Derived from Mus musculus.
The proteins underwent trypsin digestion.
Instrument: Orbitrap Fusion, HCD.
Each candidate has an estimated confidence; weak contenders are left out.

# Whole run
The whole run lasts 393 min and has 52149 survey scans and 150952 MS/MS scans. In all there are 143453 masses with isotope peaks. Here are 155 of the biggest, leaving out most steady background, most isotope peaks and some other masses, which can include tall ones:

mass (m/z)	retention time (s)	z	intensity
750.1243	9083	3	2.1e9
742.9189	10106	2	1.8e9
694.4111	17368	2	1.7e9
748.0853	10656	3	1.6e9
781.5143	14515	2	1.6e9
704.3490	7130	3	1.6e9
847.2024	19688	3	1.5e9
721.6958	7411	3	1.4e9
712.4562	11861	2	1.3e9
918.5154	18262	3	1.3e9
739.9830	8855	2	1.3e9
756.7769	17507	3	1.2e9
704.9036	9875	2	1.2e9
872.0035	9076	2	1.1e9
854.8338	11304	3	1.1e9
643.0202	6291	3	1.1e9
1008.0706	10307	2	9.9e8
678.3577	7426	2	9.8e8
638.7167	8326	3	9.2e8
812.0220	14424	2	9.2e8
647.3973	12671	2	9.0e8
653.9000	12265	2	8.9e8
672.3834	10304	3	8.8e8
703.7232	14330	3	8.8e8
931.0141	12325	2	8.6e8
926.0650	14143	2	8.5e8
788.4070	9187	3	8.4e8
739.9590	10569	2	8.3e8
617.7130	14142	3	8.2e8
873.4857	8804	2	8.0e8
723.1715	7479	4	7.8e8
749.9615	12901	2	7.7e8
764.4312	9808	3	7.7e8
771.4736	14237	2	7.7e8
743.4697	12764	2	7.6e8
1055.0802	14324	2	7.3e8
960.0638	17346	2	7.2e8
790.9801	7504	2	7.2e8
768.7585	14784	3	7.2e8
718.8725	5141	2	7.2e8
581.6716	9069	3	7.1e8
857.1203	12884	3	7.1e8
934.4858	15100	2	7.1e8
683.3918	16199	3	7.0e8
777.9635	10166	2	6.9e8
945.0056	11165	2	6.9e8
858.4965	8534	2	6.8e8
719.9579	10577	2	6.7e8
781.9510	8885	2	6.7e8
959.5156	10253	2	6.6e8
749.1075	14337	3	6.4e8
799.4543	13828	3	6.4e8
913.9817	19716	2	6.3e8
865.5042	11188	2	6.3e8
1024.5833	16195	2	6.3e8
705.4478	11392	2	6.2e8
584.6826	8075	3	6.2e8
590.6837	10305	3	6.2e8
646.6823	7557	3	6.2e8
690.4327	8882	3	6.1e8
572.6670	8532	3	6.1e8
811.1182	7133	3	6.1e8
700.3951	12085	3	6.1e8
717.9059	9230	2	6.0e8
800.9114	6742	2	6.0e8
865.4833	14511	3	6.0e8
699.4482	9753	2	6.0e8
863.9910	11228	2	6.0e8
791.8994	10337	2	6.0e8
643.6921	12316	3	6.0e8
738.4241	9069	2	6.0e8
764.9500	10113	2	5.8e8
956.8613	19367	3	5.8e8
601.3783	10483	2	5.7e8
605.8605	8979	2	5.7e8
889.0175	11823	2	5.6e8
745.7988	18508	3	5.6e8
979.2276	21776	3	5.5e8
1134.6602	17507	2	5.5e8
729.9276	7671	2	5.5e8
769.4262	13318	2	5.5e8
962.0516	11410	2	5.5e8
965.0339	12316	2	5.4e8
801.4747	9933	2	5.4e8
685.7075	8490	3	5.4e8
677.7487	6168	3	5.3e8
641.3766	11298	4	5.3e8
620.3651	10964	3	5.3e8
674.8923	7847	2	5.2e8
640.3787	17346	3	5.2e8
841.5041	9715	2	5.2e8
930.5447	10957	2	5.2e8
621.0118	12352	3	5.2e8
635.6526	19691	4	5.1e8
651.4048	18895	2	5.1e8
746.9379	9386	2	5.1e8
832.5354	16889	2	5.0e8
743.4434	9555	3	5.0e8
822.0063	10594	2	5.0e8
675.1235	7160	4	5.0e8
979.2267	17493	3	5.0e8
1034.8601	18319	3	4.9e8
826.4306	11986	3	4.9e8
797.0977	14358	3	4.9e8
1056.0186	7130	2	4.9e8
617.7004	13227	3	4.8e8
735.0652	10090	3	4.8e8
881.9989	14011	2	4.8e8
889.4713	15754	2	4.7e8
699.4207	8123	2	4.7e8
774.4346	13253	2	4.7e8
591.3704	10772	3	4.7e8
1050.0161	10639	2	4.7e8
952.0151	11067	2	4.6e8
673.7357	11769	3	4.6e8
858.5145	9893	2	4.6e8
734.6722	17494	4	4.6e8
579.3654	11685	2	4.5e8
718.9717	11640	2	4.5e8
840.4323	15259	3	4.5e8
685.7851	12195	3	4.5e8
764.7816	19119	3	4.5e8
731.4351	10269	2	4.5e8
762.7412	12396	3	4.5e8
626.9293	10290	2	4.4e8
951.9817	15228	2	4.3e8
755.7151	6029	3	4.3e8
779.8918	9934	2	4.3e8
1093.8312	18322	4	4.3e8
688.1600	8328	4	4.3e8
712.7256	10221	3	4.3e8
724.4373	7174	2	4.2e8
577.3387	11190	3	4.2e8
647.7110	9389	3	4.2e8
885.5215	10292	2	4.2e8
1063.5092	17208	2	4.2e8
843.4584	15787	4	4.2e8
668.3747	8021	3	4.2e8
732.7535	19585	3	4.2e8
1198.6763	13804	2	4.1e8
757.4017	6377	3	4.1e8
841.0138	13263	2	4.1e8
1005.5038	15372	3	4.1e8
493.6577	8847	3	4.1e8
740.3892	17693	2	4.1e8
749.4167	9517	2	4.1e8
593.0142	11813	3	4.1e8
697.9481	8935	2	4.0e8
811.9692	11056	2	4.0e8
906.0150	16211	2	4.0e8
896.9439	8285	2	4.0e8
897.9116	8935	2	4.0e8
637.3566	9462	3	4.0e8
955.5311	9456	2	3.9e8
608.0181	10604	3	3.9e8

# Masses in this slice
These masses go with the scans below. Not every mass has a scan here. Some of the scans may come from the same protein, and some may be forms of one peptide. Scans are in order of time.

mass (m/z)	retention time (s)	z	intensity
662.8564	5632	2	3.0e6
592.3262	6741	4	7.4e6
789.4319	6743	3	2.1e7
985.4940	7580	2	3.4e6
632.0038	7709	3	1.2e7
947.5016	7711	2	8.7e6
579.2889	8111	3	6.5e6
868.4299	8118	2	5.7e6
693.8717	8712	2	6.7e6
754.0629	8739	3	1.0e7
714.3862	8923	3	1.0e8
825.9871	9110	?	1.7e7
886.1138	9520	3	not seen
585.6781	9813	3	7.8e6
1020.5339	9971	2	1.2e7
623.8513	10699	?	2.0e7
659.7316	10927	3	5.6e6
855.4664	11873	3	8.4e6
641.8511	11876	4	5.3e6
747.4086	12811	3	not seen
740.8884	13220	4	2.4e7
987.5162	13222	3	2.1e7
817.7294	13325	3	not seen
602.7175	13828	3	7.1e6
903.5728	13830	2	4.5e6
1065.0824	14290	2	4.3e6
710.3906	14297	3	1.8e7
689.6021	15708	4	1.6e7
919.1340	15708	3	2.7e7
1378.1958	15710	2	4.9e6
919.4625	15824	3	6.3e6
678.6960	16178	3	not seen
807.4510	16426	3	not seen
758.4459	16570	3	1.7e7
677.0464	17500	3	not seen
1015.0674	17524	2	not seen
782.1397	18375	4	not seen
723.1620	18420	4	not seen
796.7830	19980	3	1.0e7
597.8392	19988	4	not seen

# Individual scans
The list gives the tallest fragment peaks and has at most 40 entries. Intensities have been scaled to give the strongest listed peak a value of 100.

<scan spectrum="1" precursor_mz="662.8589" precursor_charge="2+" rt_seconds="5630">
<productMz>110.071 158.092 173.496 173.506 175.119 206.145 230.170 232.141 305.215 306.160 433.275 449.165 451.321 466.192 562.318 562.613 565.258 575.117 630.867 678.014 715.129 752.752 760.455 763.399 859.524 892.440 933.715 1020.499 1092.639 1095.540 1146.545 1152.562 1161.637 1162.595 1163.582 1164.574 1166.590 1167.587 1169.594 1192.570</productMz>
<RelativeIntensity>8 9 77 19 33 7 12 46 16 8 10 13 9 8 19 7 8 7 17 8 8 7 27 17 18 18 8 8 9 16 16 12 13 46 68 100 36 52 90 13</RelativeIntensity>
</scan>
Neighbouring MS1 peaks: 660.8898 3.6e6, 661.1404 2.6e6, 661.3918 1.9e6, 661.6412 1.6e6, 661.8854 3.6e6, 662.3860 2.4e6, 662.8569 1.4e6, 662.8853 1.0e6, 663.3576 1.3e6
Annotation: y1 175.119; y2 306.160; y3 466.192; y4 565.258; y6 763.399; y7 892.440; b1 433.275; b2 562.318; b4 760.455; b5 859.524; y1-NH3 158.092; y3-NH3 449.165; whole tag 305.215
Proposed peptides:
  [TMTpro]-QEVVVC[Carbamidomethyl]MR [99%]
Protein: SWI/SNF-related matrix-associated actin-dependent regulator of chromatin subfamily A member 4 (Smarca4, Q3TKT4)

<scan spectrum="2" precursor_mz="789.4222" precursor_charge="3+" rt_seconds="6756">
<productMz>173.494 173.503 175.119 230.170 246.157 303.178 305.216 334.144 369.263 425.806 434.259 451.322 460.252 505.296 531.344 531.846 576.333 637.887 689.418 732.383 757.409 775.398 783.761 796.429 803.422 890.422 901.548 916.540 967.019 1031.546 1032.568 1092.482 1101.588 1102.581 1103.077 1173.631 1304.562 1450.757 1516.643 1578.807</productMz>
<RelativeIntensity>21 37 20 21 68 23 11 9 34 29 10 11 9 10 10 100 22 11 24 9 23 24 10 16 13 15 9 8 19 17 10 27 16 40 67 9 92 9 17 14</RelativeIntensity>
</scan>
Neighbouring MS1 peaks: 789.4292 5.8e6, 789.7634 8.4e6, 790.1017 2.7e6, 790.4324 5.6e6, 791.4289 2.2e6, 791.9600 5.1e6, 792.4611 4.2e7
Annotation: y1 175.119; y2 246.157; y4 460.252; y7 775.398; y8 890.422; y10 1092.482; y12 1304.562; y14 1516.643; b1 2+ 369.263; b2 2+ 425.806; b4 2+ 531.846; b6 2+ 637.887; b9 2+ 796.429; whole tag 305.216
Proposed peptides:
  [TMTpro]-K[TMTpro]IPDPDSDDVSEVDAR [90%]
Protein: SWI/SNF-related matrix-associated actin-dependent regulator of chromatin subfamily A member 4 (Smarca4, Q3TKT4)
Apparently also in the isolation window: [TMTpro]-EAALVQQEEEK[TMTpro]AEQR (3+, m/z 789.43): y2 303.178; b2 505.296; b3 576.333; b4 689.418; b6 916.540; y9 1450.757; y10 1578.807

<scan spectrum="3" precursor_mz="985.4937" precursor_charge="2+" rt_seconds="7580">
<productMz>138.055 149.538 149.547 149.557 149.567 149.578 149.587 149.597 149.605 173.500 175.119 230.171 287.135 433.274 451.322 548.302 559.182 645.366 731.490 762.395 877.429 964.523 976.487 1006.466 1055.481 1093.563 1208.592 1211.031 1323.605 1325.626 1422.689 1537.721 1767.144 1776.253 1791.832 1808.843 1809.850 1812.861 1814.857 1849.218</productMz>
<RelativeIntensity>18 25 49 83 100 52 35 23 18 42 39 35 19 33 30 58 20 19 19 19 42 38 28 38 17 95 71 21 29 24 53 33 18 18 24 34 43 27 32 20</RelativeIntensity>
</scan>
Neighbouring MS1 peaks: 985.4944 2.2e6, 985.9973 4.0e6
Annotation: y1 175.119; y6 645.366; y9 964.523; y10 1093.563; y11 1208.592; y12 1323.605; y13 1422.689; y14 1537.721; b1 433.274; b2 548.302; b4 762.395; b5 877.429; b6 1006.466; b9 1325.626; parent-H2O 2+ 976.487; SQA internal 287.135
Proposed peptides:
  [TMTpro]-QDVDDEYGVSQALAR [99%]
Protein: SWI/SNF-related matrix-associated actin-dependent regulator of chromatin subfamily A member 4 (Smarca4, Q3TKT4)

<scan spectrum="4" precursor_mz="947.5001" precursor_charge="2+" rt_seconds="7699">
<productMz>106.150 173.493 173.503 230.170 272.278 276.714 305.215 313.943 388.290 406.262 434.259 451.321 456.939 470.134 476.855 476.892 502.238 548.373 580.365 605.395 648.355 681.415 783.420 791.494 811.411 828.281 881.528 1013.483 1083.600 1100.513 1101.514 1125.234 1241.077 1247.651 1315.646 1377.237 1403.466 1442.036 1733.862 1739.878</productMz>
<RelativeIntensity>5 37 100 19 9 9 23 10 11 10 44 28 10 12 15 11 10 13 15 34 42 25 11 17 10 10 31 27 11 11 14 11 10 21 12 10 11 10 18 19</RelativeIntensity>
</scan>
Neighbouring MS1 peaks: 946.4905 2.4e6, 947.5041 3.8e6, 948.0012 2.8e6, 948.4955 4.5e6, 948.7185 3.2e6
Annotation: y1 451.321; y2 580.365; y3 681.415; y5 881.528; y7 1083.600; b1 434.259; b3 648.355; b4 811.411; b6 1013.483; b7 1100.513; a1 406.262; a4 783.420; whole tag 305.215; b7 M+1 1101.514
Proposed peptides:
  [TMTpro]-EVDYSDSLTEK[TMTpro] [99%]
Protein: SWI/SNF-related matrix-associated actin-dependent regulator of chromatin subfamily A member 4 (Smarca4, Q3TKT4)

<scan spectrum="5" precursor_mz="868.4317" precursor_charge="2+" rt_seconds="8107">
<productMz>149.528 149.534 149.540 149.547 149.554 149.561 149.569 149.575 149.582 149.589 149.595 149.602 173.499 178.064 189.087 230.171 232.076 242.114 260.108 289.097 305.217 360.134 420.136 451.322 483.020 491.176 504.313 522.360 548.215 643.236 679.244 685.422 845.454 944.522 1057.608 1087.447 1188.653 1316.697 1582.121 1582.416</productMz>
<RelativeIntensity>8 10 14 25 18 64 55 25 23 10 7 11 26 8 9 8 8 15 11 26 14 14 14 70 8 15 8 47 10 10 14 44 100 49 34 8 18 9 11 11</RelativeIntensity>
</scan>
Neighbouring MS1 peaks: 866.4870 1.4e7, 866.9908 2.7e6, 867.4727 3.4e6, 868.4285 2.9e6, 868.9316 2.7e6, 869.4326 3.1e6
Annotation: y1 451.322; y2 522.360; y3 685.422; y4 845.454; y5 944.522; y6 1057.608; y7 1188.653; y8 1316.697; b2 189.087; b5 548.215; b3-H2O 242.114; AC[Carbamidomethyl] internal 232.076; QM internal 260.108; C[Carbamidomethyl]Q internal 289.097; AC[Carbamidomethyl]Q internal 360.134; C[Carbamidomethyl]QM internal 420.136; AC[Carbamidomethyl]QM internal 491.176; whole tag 305.217
Proposed peptides:
  STAC[Carbamidomethyl]QMLVC[Carbamidomethyl]YAK[TMTpro] [99%]
Protein: Importin-5 (Ipo5, Q8BKC5)

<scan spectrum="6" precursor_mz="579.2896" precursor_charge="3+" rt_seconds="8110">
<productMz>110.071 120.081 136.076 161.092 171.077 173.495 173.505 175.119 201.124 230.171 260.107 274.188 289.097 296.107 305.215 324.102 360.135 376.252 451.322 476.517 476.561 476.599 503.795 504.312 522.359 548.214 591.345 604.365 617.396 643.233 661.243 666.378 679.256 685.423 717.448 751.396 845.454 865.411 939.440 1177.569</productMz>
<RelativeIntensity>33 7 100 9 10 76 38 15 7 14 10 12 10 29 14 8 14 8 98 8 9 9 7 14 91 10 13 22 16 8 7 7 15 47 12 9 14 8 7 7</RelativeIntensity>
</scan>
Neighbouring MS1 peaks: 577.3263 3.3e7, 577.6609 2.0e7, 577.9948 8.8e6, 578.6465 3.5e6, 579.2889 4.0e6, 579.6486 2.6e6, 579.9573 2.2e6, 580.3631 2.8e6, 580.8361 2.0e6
Same neutral mass as scan 5, in a different charge state and at about the same time. Shared peaks include scan 5's b5, y1, y2, y3 and y4.
Annotation: y1 451.322; y2 522.359; y3 685.423; y4 845.454; b5 548.214; b6 679.256; b2-H2O 171.077; b6-H2O 661.243; a2 161.092; QM internal 260.107; C[Carbamidomethyl]Q internal 289.097; C[Carbamidomethyl]Y-CO internal 296.107; C[Carbamidomethyl]Y internal 324.102; AC[Carbamidomethyl]Q internal 360.135; imm Y 136.076; whole tag 305.215
Proposed peptides:
  STAC[Carbamidomethyl]QMLVC[Carbamidomethyl]YAK[TMTpro] [99%]
Protein: Importin-5 (Ipo5, Q8BKC5)

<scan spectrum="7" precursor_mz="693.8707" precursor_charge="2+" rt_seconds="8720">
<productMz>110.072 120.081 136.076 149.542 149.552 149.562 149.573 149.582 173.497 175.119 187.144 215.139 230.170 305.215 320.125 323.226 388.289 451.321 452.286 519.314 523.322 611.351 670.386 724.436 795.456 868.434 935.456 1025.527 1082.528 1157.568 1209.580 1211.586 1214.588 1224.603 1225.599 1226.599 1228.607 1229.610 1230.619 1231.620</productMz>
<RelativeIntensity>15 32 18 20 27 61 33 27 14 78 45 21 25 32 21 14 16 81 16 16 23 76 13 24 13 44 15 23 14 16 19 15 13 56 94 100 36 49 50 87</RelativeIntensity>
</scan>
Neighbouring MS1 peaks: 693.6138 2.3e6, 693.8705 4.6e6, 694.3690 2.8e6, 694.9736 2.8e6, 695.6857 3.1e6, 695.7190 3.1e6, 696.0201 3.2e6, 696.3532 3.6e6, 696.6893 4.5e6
Annotation: y1 175.119; y7 868.434; b2 519.314; b4 795.456; imm Y 136.076; whole tag 305.215
Proposed peptides:
  [TMTpro]-VDLYLGC[Carbamidomethyl]SR [40%]
Protein: 3'-5' exoribonuclease HELZ2 (Helz2, E9QAM5), if the peptide is right

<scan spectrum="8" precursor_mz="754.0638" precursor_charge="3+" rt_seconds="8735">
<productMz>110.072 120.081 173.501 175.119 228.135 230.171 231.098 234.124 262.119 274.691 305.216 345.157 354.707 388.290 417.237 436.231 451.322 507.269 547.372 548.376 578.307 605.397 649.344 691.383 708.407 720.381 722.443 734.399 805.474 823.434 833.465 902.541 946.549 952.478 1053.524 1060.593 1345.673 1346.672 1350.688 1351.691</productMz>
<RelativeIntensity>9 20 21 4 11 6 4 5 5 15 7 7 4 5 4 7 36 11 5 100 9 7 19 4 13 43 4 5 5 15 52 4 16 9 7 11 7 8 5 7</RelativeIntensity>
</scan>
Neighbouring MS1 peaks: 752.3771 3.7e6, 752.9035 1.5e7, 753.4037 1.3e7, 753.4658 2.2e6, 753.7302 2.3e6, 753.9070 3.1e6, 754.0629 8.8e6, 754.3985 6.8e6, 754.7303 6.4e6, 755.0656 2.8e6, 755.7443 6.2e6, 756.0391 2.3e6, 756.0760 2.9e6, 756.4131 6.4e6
Annotation: y1 451.322; y2 548.376; y2 2+ 274.691; y3 708.407; y3 2+ 354.707; y4 823.434; y5 952.478; y6 1053.524; b2 228.135; b4 436.231; b5 507.269; b6 578.307; b7 649.344; b8 720.381; b9 833.465; b9 2+ 417.237; b10 946.549; b11 1060.593; y3-NH3 691.383; a9 805.474; TE internal 231.098; NF-CO internal 234.124; NF internal 262.119; imm H 110.072; imm F 120.081; whole tag 305.216
Proposed peptides:
  VQAHAAAALINFTEDC[Carbamidomethyl]PK[TMTpro] [99%]
Protein: Importin-5 (Ipo5, Q8BKC5)

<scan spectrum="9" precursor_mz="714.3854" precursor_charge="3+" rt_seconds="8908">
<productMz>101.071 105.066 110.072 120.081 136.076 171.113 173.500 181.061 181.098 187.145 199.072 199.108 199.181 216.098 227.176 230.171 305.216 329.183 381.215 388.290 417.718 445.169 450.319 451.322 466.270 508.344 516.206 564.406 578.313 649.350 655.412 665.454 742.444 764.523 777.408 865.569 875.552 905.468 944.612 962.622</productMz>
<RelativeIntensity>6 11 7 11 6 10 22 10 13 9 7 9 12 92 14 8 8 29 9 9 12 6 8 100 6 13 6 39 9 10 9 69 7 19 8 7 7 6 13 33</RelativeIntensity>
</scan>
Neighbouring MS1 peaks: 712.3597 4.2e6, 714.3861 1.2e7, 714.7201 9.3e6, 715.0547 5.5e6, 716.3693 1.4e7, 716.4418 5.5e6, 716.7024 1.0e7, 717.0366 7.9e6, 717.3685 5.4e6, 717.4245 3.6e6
Annotation: -
Proposed peptides: no reliable match

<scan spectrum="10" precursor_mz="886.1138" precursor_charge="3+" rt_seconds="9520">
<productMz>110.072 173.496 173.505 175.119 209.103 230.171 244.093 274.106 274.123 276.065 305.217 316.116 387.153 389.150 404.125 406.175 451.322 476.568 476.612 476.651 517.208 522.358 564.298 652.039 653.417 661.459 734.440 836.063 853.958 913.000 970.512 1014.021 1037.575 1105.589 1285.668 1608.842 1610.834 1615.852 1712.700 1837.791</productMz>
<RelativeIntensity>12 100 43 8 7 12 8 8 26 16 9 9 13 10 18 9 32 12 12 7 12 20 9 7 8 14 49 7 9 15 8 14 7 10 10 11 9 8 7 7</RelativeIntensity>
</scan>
Annotation: y1 451.322; y2 522.358; y4 734.440; y7 1105.589; y14 2+ 913.000; y15 2+ 970.512; y16 2+ 1014.021; b2 274.123; b3 389.150; b4 517.208; SDA internal 274.106; C[Carbamidomethyl]DQ internal 404.125; imm H 110.072; whole tag 305.217
Proposed peptides:
  IC[Carbamidomethyl]DQISDAVLDAHLQQDPDAK[TMTpro] [99%]
Protein: S-adenosylmethionine synthase isoform type-2 (Mat2a, Q3THS6)

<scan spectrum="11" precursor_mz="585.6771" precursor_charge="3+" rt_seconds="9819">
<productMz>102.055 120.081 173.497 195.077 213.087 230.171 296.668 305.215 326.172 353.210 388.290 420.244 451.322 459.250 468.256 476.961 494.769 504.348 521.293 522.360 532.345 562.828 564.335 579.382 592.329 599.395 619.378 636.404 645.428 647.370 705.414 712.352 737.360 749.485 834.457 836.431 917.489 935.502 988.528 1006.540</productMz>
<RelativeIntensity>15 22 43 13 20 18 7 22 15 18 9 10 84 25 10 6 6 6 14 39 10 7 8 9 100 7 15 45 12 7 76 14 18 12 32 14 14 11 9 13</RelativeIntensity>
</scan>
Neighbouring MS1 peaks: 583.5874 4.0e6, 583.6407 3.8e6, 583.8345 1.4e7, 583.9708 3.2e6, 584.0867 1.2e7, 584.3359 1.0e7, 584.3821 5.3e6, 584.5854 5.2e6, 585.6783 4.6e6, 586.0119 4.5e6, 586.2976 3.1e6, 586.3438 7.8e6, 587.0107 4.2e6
Annotation: y1 451.322; y2 522.360; y3 636.404; y4 749.485; b1 420.244; b2 521.293; b3 592.329; b4 705.414; b5 834.457; b6 935.502; b7 1006.540; y2-H2O 504.348; y3-NH3 619.378; b6-H2O 917.489; b7-H2O 988.528; a3 564.335; imm E 102.055; whole tag 305.215
Proposed peptides:
  [TMTpro]-DTALETALNAK[TMTpro] [99%]
Protein: SWI/SNF-related matrix-associated actin-dependent regulator of chromatin subfamily A member 4 (Smarca4, Q3TKT4)

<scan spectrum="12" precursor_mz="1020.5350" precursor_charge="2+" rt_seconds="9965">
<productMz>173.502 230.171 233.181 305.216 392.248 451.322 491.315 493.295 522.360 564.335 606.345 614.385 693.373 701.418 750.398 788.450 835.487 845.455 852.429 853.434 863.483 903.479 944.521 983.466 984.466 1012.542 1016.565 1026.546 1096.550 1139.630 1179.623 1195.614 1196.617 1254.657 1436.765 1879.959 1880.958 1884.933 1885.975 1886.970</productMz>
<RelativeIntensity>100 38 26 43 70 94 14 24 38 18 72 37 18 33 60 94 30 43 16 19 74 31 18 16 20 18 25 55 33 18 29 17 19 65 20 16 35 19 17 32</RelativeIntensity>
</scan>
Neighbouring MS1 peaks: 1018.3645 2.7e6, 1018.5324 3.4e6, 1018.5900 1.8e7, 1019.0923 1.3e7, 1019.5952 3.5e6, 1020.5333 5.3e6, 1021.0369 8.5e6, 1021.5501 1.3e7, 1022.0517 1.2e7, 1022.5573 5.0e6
Compared with scan 5, this peptide measures about 304.21 Da heavier. Recurring here: that scan's y1, y2, y4 and y5. Moved by the same mass: that scan's b2 to 493.295, b5 to 852.429.
Annotation: y1 451.322; y2 522.360; y4 845.455; y5 944.521; b1 392.248; b2 493.295; b3 564.335; b5 852.429; b6 983.466; b7 1096.550; b8 1195.614; whole tag 305.216; b8 M+1 1196.617
Proposed peptides:
  [TMTpro]-STAC[Carbamidomethyl]QMLVC[Carbamidomethyl]YAK[TMTpro] [99%]
Protein: Importin-5 (Ipo5, Q8BKC5)

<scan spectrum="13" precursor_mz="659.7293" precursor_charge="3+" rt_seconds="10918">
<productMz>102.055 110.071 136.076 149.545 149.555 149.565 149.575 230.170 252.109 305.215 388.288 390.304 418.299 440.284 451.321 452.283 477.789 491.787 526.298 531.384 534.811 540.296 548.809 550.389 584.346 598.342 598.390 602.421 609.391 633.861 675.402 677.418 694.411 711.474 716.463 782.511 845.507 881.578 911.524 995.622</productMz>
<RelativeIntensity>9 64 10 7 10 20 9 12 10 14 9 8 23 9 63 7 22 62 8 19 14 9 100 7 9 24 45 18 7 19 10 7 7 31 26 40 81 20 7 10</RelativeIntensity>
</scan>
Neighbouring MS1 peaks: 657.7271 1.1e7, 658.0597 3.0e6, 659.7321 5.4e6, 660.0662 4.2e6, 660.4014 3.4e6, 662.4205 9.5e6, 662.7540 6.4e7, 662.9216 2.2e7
Annotation: y1 451.321; y2 598.390; y3 711.474; y4 782.511; y5 881.578; y6 995.622; b1 418.299; b2 531.384; b3 602.421; b4 716.463; b5 845.507; b6 2+ 491.787; b7 2+ 548.809; b8 2+ 598.342; b9 2+ 633.861; b7-NH3 2+ 540.296; a1 390.304; HN internal 252.109; imm E 102.055; imm H 110.071; whole tag 305.215
Proposed peptides:
  [TMTpro]-ILANEHNVALFK[TMTpro] [99%]
Protein: Importin-5 (Ipo5, Q8BKC5)

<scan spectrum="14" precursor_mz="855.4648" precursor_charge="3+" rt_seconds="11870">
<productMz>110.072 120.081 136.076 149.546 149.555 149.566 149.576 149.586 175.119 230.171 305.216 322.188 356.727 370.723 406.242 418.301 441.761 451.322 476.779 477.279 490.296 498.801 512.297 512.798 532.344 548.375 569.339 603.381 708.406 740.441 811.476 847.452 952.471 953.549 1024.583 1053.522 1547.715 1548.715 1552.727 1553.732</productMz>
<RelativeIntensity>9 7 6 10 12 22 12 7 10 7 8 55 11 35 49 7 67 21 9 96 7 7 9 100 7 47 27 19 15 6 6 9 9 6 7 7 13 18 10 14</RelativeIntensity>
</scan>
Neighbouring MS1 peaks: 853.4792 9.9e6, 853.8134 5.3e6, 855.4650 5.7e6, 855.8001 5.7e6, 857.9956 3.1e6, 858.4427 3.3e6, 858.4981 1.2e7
Relative to scan 8, this peptide measures about 304.20 Da heavier. The peaks in common include scan 8's y1, y2, y3, y5 and y6. Moved by the same mass: that scan's b2 to 532.344, b4 to 740.441, b5 to 811.476, b7 to 953.549, b8 to 1024.583.
Annotation: y1 451.322; y2 548.375; y3 708.406; y5 952.471; y6 1053.522; b2 532.344; b3 603.381; b4 740.441; b4 2+ 370.723; b5 811.476; b5 2+ 406.242; b6 2+ 441.761; b7 953.549; b7 2+ 477.279; b8 1024.583; b8 2+ 512.798; b9 2+ 569.339; imm H 110.072; imm F 120.081; whole tag 305.216
Proposed peptides:
  [TMTpro]-VQAHAAAALINFTEDC[Carbamidomethyl]PK[TMTpro] [99%]
Protein: Importin-5 (Ipo5, Q8BKC5)

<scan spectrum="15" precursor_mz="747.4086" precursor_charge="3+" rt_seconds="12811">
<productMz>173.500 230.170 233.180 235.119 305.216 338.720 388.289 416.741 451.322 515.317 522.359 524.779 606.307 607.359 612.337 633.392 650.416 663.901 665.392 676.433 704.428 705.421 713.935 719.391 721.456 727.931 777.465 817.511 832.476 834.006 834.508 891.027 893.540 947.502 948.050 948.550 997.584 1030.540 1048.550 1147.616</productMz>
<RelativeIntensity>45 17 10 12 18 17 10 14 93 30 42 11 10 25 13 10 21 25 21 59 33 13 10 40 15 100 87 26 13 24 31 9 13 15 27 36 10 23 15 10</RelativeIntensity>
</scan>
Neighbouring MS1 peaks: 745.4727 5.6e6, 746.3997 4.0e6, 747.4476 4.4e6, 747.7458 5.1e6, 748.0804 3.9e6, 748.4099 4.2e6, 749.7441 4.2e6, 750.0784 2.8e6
Annotation: y1 451.322; y3 676.433; y3 2+ 338.720; y5 834.508; b3 606.307; b4 719.391; b5 832.476; b6 947.502; b7 1048.550; b8 1147.616; b7-H2O 1030.540; whole tag 305.216
Proposed peptides:
  [TMTpro]-EDGLLDTVVC[Carbamidomethyl]SAPQK[TMTpro] [99%]
Protein: 3'-5' exoribonuclease HELZ2 (Helz2, E9QAM5)

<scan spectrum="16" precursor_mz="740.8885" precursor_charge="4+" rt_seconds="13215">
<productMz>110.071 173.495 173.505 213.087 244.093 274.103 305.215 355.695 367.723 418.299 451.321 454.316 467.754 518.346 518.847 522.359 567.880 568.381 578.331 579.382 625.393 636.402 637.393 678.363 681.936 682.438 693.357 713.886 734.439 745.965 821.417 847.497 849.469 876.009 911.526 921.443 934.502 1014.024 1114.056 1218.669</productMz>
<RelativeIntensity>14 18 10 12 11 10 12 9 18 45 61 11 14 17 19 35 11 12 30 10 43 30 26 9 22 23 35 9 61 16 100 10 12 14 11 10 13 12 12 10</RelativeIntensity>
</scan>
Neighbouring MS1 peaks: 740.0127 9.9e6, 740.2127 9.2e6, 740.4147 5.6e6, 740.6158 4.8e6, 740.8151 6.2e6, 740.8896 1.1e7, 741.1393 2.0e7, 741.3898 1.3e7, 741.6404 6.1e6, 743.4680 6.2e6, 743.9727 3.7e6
Compared with scan 10, the neutral mass is about 304.21 Da heavier. The peaks in common include scan 10's y1, y2, y4 and y16 2+. Shifted by that mass: that scan's b2 to 578.331, b3 to 693.357, b4 to 821.417.
Annotation: y1 451.321; y2 522.359; y4 734.439; y4 2+ 367.723; y5 849.469; y8 1218.669; y9 2+ 678.363; y10 2+ 713.886; y16 2+ 1014.024; b1 418.299; b2 578.331; b3 693.357; b4 821.417; b5 934.502; b17 2+ 1114.056; DP internal 213.087; DQ internal 244.093; SDA internal 274.103; imm H 110.071; whole tag 305.215
Proposed peptides:
  [TMTpro]-IC[Carbamidomethyl]DQISDAVLDAHLQQDPDAK[TMTpro] [99%]
Protein: S-adenosylmethionine synthase isoform type-2 (Mat2a, Q3THS6)

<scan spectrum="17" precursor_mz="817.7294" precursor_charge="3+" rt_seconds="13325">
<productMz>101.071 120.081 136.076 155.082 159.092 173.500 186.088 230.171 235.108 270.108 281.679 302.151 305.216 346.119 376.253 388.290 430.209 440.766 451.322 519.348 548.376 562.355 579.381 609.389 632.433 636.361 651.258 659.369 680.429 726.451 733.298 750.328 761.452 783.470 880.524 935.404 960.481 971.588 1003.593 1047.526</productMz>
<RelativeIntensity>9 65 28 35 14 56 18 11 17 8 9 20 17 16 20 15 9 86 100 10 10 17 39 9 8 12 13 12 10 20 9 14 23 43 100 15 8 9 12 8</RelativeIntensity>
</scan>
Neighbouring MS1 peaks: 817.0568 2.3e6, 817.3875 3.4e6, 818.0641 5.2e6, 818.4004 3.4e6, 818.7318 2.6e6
Annotation: y1 451.322; y2 579.381; y3 726.451; y4 783.470; y5 880.524; y5 2+ 440.766; b2 235.108; b6 651.258; b7 750.328; b9 935.404; y2-NH3 562.355; y2-NH3 2+ 281.679; b7-NH3 733.298; PG internal 155.082; NA internal 186.088; PGF internal 302.151; AC[Carbamidomethyl]N internal 346.119; PGFQ internal 430.209; imm Q 101.071; imm F 120.081; imm Y 136.076; whole tag 305.216
Proposed peptides:
  YAAC[Carbamidomethyl]NAVGQMATDFAPGFQK[TMTpro] [90%]
Protein: Importin-5 (Ipo5, Q8BKC5)

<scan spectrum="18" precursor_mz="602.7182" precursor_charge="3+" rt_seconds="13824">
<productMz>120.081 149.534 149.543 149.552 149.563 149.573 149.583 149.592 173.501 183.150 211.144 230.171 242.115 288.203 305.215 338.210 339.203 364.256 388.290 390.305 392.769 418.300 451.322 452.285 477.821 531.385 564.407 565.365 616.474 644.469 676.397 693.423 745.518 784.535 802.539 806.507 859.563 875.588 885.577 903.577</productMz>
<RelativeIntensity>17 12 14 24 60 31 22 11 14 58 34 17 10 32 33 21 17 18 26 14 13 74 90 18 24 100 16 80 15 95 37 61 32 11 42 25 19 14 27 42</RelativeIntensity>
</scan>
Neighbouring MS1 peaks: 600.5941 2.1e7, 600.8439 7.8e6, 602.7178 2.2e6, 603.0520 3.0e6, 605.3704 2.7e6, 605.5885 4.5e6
Annotation: y1 451.322; y2 565.365; y3 693.423; y4 806.507; y5 2+ 452.285; b1 418.300; b2 531.385; b3 644.469; b4 745.518; b5 802.539; y3-NH3 676.397; b5-H2O 784.535; b6-H2O 885.577; a1 390.305; a3 616.474; parent 2+ 903.577; PL-CO internal 183.150; PL internal 211.144; PLQ internal 339.203; whole tag 305.215
Proposed peptides:
  [TMTpro]-LLLTGTPLQNK[TMTpro] [90%]
  [TMTpro]-ILLTGTPLQNK[TMTpro] [10%]
Protein: SWI/SNF-related matrix-associated actin-dependent regulator of chromatin subfamily A member 4 (Smarca4, Q3TKT4) (or a close relative)

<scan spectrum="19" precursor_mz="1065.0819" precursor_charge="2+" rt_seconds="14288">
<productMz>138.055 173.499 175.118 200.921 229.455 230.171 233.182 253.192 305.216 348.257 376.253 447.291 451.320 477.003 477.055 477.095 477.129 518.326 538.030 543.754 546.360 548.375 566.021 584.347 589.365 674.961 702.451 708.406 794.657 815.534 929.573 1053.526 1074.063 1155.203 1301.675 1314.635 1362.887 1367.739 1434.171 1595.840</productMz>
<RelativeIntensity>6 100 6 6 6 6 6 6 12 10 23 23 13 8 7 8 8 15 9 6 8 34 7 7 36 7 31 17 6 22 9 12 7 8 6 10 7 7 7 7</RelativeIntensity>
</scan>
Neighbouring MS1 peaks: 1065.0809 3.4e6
Compared with scan 8, this peptide measures about 131.02 Da lighter. Recurring here: that scan's y1, y2, y3 and y6. Moved by the same mass: scan 8's b5 to 376.253 (b1 here), b6 to 447.291 (b2 here), b7 to 518.326 (b3 here), b8 to 589.365 (b4 here), b9 to 702.451 (b5 here).
Annotation: y1 451.320; y2 548.375; y3 708.406; y6 1053.526; y8 1314.635; b1 376.253; b2 447.291; b3 518.326; b4 589.365; b5 702.451; b6 815.534; b7 929.573; a1 348.257; whole tag 305.216
Proposed peptides:
  [TMTpro]-AAAALINFTEDC[Carbamidomethyl]PK[TMTpro] [99%]
Protein: Importin-5 (Ipo5, Q8BKC5)

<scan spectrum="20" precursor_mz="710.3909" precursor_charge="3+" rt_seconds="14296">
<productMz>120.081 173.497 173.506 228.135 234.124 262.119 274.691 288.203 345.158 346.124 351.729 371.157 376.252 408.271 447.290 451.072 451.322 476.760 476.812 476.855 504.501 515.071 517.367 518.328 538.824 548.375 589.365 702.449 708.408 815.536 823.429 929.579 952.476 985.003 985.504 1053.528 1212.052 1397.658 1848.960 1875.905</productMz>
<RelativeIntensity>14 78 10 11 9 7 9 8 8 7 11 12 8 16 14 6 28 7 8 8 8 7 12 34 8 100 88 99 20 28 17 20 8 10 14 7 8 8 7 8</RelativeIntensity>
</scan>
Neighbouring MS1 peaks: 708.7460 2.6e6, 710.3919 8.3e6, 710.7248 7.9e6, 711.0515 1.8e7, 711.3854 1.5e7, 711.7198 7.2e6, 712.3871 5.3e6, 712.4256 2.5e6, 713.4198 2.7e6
Same neutral mass as scan 19, at another charge and at about the same time. The peaks in common include scan 19's b4, b5, b6, b7, y1, y2, y3 and y6.
Annotation: y1 451.322; y2 548.375; y2 2+ 274.691; y3 708.408; y4 823.429; y5 952.476; y6 1053.528; b1 376.252; b2 447.290; b3 518.328; b4 589.365; b5 702.449; b6 815.536; b7 929.579; IN internal 228.135; NF-CO internal 234.124; NF internal 262.119; TED internal 346.124; imm F 120.081
Proposed peptides:
  [TMTpro]-AAAALINFTEDC[Carbamidomethyl]PK[TMTpro] [99%]
Protein: Importin-5 (Ipo5, Q8BKC5)

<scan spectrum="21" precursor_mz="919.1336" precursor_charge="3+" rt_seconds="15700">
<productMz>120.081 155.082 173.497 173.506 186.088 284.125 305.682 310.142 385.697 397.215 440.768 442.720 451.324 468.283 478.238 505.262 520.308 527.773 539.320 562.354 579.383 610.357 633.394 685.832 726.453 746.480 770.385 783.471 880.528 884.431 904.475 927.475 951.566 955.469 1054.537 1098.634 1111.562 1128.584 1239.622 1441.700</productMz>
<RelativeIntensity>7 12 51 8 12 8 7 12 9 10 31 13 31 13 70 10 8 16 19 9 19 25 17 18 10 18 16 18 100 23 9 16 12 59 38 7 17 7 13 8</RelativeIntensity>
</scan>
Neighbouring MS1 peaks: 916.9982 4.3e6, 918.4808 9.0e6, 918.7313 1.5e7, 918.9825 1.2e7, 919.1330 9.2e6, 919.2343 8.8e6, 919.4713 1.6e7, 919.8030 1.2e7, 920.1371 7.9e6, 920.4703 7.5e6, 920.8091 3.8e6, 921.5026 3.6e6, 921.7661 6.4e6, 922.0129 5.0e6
Compared with scan 17, this peptide measures about 304.21 Da heavier. The peaks in common include scan 17's y1, y2, y3, y4, y5 and y5 2+. Shifted by that mass: scan 17's b2 to 539.320, b6 to 955.469, b7 to 1054.537, b9 to 1239.622.
Annotation: y1 451.324; y2 579.383; y3 726.453; y4 783.471; y5 880.528; y5 2+ 440.768; y6 951.566; y7 1098.634; b1 468.283; b2 539.320; b3 610.357; b4 770.385; b5 884.431; b6 955.469; b7 1054.537; b8 1111.562; b9 1239.622; b11 1441.700; y2-NH3 562.354; a6 927.475; PG internal 155.082; NA internal 186.088; imm F 120.081
Proposed peptides:
  [TMTpro]-YAAC[Carbamidomethyl]NAVGQMATDFAPGFQK[TMTpro] [99%]
Protein: Importin-5 (Ipo5, Q8BKC5)

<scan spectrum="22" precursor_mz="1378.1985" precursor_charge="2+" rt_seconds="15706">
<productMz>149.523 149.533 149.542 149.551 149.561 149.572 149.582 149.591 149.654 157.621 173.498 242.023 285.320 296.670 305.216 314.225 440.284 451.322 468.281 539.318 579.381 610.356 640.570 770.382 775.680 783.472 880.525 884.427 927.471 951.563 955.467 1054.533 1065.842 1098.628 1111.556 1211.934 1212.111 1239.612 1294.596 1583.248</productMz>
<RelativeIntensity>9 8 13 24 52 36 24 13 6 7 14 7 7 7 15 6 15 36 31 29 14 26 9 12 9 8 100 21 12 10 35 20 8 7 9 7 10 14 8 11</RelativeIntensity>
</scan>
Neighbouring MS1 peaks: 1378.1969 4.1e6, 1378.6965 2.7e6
The same neutral mass as scan 21, at another charge and at about the same time. The peaks in common include scan 21's b8, b9, y1, y2, y4, y5, y6 and y7.
Annotation: y1 451.322; y2 579.381; y4 783.472; y5 880.525; y6 951.563; y7 1098.628; b1 468.281; b2 539.318; b3 610.356; b4 770.382; b5 884.427; b6 955.467; b7 1054.533; b8 1111.556; b9 1239.612; y15-H2O 2+ 927.471; a1 440.284; whole tag 305.216
Proposed peptides:
  [TMTpro]-YAAC[Carbamidomethyl]NAVGQMATDFAPGFQK[TMTpro] [99%]
Protein: Importin-5 (Ipo5, Q8BKC5)

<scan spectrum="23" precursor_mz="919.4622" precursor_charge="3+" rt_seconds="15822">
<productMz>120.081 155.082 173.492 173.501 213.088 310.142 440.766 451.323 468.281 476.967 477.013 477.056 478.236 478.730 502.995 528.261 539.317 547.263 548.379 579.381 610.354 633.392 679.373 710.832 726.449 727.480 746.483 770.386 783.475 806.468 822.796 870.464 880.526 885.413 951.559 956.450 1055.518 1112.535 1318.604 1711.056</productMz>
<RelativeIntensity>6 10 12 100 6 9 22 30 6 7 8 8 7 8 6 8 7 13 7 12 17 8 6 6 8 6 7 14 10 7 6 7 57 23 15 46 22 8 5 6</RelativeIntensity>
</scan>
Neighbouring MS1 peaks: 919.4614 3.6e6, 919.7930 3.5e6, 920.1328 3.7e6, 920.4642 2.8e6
Against scan 22, the neutral mass is about 0.98 Da heavier. Recurring here: that scan's b2, b3, b4, y1, y2, y4, y5 and y6. Moved by the same mass: that scan's b5 to 885.413, b6 to 956.450, b7 to 1055.518, b8 to 1112.535.
Annotation: y1 451.323; y2 579.381; y3 726.449; y4 783.475; y5 880.526; y5 2+ 440.766; y6 951.559; b1 468.281; b2 539.317; b3 610.354; b4 770.386; b5 885.413; b6 956.450; b7 1055.518; b8 1112.535; PG internal 155.082; imm F 120.081
Proposed peptides:
  [TMTpro]-YAAC[Carbamidomethyl]N[Deamidated]AVGQMATDFAPGFQK[TMTpro] [99%]
Protein: Importin-5 (Ipo5, Q8BKC5)

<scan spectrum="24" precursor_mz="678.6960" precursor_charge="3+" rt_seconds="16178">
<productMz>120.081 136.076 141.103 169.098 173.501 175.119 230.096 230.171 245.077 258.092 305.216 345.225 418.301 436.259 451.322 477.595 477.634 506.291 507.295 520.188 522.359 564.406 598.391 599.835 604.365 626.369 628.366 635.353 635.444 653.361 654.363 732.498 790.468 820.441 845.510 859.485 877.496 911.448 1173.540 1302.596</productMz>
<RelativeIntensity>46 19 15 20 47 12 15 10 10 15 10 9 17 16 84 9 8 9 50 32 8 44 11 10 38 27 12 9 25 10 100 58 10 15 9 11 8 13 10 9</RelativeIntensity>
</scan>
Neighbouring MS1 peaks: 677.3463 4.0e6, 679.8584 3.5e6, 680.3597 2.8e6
Annotation: y1 451.322; y2 564.406; y3 635.444; y4 732.498; b1 436.259; b2 507.295; b3 654.363; b5 911.448; b7 1173.540; b8 1302.596; a3 626.369; PA-CO internal 141.103; PA internal 169.098; PC[Carbamidomethyl]-CO internal 230.096; DE internal 245.077; PC[Carbamidomethyl] internal 258.092; PC[Carbamidomethyl]FD internal 520.188; imm F 120.081; whole tag 305.216
Proposed peptides:
  [TMTpro]-MAFPC[Carbamidomethyl]FDEPALK[TMTpro] [99%]
Protein: Endoplasmic reticulum aminopeptidase 1 (Erap1, Q9EQH2)

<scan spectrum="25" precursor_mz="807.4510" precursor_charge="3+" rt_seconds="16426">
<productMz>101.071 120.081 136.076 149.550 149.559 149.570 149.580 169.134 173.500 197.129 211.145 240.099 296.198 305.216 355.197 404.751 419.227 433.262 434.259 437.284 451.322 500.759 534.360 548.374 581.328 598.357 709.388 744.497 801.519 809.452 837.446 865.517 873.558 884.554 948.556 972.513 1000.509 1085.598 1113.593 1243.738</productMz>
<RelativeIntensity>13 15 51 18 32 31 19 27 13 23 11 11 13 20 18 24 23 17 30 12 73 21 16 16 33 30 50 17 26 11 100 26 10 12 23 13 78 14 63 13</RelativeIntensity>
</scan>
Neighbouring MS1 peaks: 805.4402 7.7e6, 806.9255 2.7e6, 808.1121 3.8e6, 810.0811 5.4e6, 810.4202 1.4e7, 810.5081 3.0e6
Annotation: y1 451.322; y2 598.357; y4 2+ 404.751; y5 865.517; y5 2+ 433.262; b1 434.259; b2 581.328; b3 709.388; b4 837.446; b5 1000.509; b6 1113.593; y2-CH4SO 534.360; y4-CH4SO 744.497; y5-CH4SO 801.519; y6-CH4SO 948.556; y9-CH4SO 1243.738; a4 809.452; a5 972.513; a6 1085.598; PV-CO internal 169.134; PV internal 197.129; LP internal 211.145; PVV internal 296.198; imm Q 101.071; imm F 120.081; imm Y 136.076; whole tag 305.216
Proposed peptides:
  [TMTpro]-EFQQYLPVVM[Oxidation]GPLM[Oxidation]K[TMTpro] [90%]
Protein: Importin-5 (Ipo5, Q8BKC5)

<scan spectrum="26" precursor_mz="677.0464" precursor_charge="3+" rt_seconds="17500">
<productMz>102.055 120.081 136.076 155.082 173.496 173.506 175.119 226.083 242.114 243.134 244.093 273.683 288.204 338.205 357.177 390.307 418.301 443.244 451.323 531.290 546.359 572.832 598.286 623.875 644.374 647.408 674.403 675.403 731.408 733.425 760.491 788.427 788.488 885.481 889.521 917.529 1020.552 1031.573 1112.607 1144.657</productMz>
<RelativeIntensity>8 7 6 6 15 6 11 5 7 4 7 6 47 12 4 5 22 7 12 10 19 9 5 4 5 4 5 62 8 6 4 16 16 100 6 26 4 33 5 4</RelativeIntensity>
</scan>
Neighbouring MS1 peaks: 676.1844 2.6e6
Annotation: y1 175.119; y2 288.204; y5 531.290; y6 644.374; y7 731.408; y8 788.427; y9 885.481; y9 2+ 443.244; y11 1112.607; b1 418.301; b2 546.359; b3 675.403; b4 788.488; b5 917.529; b6 1031.573; b7 1144.657; a1 390.307; a3 647.408; a4 760.491; PG internal 155.082; EN-H2O internal 226.083; PGS internal 242.114; EL internal 243.134; EN internal 244.093; LEN internal 357.177; imm E 102.055
Proposed peptides:
  [TMTpro]-IQELENLPGSLAGDLR [99%]
Protein: SWI/SNF-related matrix-associated actin-dependent regulator of chromatin subfamily A member 4 (Smarca4, Q3TKT4)

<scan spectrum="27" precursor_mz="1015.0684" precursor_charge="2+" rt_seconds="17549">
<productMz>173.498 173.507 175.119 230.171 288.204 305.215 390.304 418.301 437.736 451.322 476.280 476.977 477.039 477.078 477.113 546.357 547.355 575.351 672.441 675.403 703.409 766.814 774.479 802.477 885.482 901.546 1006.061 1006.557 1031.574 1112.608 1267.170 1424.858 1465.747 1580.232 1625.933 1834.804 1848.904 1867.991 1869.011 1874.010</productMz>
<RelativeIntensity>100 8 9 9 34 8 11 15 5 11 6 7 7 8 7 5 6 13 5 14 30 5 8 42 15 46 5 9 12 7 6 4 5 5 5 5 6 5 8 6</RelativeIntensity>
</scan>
Same neutral mass as scan 26, at another charge. Recurring here: scan 26's b1, b2, b3, b6, y1, y2, y9 and y11.
Annotation: y1 175.119; y2 288.204; y9 885.482; y11 1112.608; b1 418.301; b2 546.357; b3 675.403; b6 1031.574; a1 390.304; parent-H2O 2+ 1006.061; parent-NH3 2+ 1006.557; whole tag 305.215
Proposed peptides:
  [TMTpro]-IQELENLPGSLAGDLR [99%]
Protein: SWI/SNF-related matrix-associated actin-dependent regulator of chromatin subfamily A member 4 (Smarca4, Q3TKT4)

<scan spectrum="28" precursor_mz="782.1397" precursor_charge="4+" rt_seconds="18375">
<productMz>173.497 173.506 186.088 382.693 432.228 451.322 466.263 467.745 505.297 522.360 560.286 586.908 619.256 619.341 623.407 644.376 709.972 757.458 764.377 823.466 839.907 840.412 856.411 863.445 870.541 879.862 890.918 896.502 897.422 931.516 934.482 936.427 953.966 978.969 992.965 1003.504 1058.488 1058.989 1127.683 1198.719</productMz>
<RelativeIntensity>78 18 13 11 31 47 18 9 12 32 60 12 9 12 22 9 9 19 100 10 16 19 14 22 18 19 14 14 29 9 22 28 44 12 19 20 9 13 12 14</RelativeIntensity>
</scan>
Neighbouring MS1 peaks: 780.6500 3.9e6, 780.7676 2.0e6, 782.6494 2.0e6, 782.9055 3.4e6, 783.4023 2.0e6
Annotation: -
Proposed peptides: not identified

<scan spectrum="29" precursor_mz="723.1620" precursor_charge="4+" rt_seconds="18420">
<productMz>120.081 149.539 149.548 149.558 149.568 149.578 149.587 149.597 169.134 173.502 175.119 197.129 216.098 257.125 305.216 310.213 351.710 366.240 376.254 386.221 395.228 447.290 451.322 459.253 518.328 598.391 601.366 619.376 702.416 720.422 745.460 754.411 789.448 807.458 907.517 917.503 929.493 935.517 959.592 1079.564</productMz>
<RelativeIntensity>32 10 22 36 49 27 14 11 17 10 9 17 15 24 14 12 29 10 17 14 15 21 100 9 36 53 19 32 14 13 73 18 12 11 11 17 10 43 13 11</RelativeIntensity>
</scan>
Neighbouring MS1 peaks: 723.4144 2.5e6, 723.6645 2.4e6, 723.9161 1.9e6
Annotation: y1 451.322; y2 598.391; y3 745.460; y5 959.592; y7 2+ 601.366; b1 376.254; b2 447.290; b3 518.328; b4 619.376; b5 720.422; b6 807.458; b7 935.517; b5-H2O 702.416; b6-H2O 789.448; b7-H2O 917.503; a7 907.517; PV-CO internal 169.134; PV internal 197.129; SQ internal 216.098; QQ internal 257.125; PVL internal 310.213; imm F 120.081; whole tag 305.216
Proposed peptides:
  [TMTpro]-AAATTSQPVLTSQQIETIFFK[TMTpro] [99%]
Protein: Breakpoint cluster region protein (Bcr, Q6PAJ1)

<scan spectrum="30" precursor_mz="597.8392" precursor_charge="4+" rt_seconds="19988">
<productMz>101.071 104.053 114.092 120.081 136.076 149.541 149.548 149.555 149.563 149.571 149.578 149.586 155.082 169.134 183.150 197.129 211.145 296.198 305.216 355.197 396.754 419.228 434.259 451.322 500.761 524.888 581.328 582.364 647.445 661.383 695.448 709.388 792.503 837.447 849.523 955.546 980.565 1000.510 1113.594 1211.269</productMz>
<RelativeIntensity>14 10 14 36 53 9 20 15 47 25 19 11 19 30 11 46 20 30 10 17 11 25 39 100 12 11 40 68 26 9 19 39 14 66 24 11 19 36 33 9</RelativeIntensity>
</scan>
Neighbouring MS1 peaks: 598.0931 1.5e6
Against scan 25, this peptide measures about 32.00 Da lighter. The peaks in common include that scan's b1, b2, b3, b4, b5, b6 and y1.
Annotation: y1 451.322; y2 582.364; y3 695.448; y4 792.503; y4 2+ 396.754; y5 849.523; y6 980.565; b1 434.259; b2 581.328; b3 709.388; b4 837.447; b5 1000.510; b6 1113.594; GP internal 155.082; PV-CO internal 169.134; LP-CO internal 183.150; PV internal 197.129; LP internal 211.145; PVV internal 296.198; imm Q 101.071; imm M 104.053; imm F 120.081; imm Y 136.076; whole tag 305.216
Proposed peptides:
  [TMTpro]-EFQQYLPVVMGPLMK[TMTpro] [99%]
Protein: Importin-5 (Ipo5, Q8BKC5)

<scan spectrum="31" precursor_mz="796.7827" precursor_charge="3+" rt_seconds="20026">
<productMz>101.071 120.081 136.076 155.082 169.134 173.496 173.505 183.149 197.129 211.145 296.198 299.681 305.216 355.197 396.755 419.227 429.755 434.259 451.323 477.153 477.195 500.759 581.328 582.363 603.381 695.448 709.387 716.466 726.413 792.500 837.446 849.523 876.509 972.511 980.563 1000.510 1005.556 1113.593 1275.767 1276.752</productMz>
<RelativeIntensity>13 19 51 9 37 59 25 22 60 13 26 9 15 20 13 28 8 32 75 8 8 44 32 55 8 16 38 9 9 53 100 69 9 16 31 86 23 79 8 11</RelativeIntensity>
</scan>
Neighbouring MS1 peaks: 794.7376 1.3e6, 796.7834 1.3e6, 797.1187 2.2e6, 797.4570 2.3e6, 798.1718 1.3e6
The same neutral mass as scan 30, at another charge. Recurring here: scan 30's b6, y1, y2, y3, y4, y4 2+, y5 and y6.
Annotation: y1 451.323; y2 582.363; y3 695.448; y4 792.500; y4 2+ 396.755; y5 849.523; y6 980.563; b1 434.259; b2 581.328; b3 709.387; b4 837.446; b5 1000.510; b6 1113.593; a5 972.511; GP internal 155.082; PV-CO internal 169.134; LP-CO internal 183.149; PV internal 197.129; LP internal 211.145; PVV internal 296.198; imm Q 101.071; imm F 120.081; imm Y 136.076; whole tag 305.216
Proposed peptides:
  [TMTpro]-EFQQYLPVVMGPLMK[TMTpro] [99%]
Protein: Importin-5 (Ipo5, Q8BKC5)

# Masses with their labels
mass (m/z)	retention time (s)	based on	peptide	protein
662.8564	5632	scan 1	[TMTpro]-QEVVVC[Carbamidomethyl]MR	Smarca4
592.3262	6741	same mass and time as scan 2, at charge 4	[TMTpro]-K[TMTpro]IPDPDSDDVSEVDAR	Smarca4
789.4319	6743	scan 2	[TMTpro]-K[TMTpro]IPDPDSDDVSEVDAR	Smarca4
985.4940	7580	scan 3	[TMTpro]-QDVDDEYGVSQALAR	Smarca4
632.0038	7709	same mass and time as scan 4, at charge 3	[TMTpro]-EVDYSDSLTEK[TMTpro]	Smarca4
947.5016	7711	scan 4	[TMTpro]-EVDYSDSLTEK[TMTpro]	Smarca4
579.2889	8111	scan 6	STAC[Carbamidomethyl]QMLVC[Carbamidomethyl]YAK[TMTpro]	Ipo5
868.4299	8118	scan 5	STAC[Carbamidomethyl]QMLVC[Carbamidomethyl]YAK[TMTpro]	Ipo5
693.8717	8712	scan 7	[TMTpro]-VDLYLGC[Carbamidomethyl]SR (only a guess)	Helz2, if the peptide is right
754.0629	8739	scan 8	VQAHAAAALINFTEDC[Carbamidomethyl]PK[TMTpro]	Ipo5
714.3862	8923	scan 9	unlabelled	-
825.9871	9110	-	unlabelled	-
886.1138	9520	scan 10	IC[Carbamidomethyl]DQISDAVLDAHLQQDPDAK[TMTpro]	Mat2a
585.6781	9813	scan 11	[TMTpro]-DTALETALNAK[TMTpro]	Smarca4
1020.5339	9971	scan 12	[TMTpro]-STAC[Carbamidomethyl]QMLVC[Carbamidomethyl]YAK[TMTpro]	Ipo5
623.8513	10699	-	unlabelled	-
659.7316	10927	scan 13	[TMTpro]-ILANEHNVALFK[TMTpro]	Ipo5
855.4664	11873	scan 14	[TMTpro]-VQAHAAAALINFTEDC[Carbamidomethyl]PK[TMTpro]	Ipo5
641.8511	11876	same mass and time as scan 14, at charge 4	[TMTpro]-VQAHAAAALINFTEDC[Carbamidomethyl]PK[TMTpro]	Ipo5
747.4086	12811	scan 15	[TMTpro]-EDGLLDTVVC[Carbamidomethyl]SAPQK[TMTpro]	Helz2
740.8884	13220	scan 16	[TMTpro]-IC[Carbamidomethyl]DQISDAVLDAHLQQDPDAK[TMTpro]	Mat2a
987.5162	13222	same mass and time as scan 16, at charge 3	[TMTpro]-IC[Carbamidomethyl]DQISDAVLDAHLQQDPDAK[TMTpro]	Mat2a
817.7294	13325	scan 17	YAAC[Carbamidomethyl]NAVGQMATDFAPGFQK[TMTpro]	Ipo5
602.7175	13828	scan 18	[TMTpro]-LLLTGTPLQNK[TMTpro]	Smarca4 (or a close relative)
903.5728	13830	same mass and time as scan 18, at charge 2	[TMTpro]-LLLTGTPLQNK[TMTpro]	Smarca4 (or a close relative)
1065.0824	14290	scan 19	[TMTpro]-AAAALINFTEDC[Carbamidomethyl]PK[TMTpro]	Ipo5
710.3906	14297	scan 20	[TMTpro]-AAAALINFTEDC[Carbamidomethyl]PK[TMTpro]	Ipo5
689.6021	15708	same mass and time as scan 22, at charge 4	[TMTpro]-YAAC[Carbamidomethyl]NAVGQMATDFAPGFQK[TMTpro]	Ipo5
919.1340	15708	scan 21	[TMTpro]-YAAC[Carbamidomethyl]NAVGQMATDFAPGFQK[TMTpro]	Ipo5
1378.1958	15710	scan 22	[TMTpro]-YAAC[Carbamidomethyl]NAVGQMATDFAPGFQK[TMTpro]	Ipo5
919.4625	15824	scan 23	[TMTpro]-YAAC[Carbamidomethyl]N[Deamidated]AVGQMATDFAPGFQK[TMTpro]	Ipo5
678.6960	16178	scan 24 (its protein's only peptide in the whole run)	[TMTpro]-MAFPC[Carbamidomethyl]FDEPALK[TMTpro]	Erap1 (rests on one peptide)
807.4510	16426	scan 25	[TMTpro]-EFQQYLPVVM[Oxidation]GPLM[Oxidation]K[TMTpro]	Ipo5
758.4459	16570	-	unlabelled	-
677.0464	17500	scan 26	[TMTpro]-IQELENLPGSLAGDLR	Smarca4
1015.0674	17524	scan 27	[TMTpro]-IQELENLPGSLAGDLR	Smarca4
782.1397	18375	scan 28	unlabelled	-
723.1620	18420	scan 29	[TMTpro]-AAATTSQPVLTSQQIETIFFK[TMTpro]	Bcr
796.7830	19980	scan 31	[TMTpro]-EFQQYLPVVMGPLMK[TMTpro]	Ipo5
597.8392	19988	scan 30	[TMTpro]-EFQQYLPVVMGPLMK[TMTpro]	Ipo5

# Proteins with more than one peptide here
- Scans 1, 2, 3, 4, 11, 18, 26 and 27: 7 peptides of SWI/SNF-related matrix-associated actin-dependent regulator of chromatin subfamily A member 4 (Smarca4, Q3TKT4). These scans cover residues 382-397, 418-425, 427-437, 689-704, 712-726, 907-917 and 1343-1353 of its 1613 residues. 1 of the peptides could also come from a close relative.
- Scans 5, 6, 8, 12, 13, 14, 17, 19, 20, 21, 22, 23, 25, 30 and 31: 6 peptides of Importin-5 (Ipo5, Q8BKC5). These scans cover residues 201-212, 417-436, 458-475, 618-632 and 679-690 of its 1097 residues.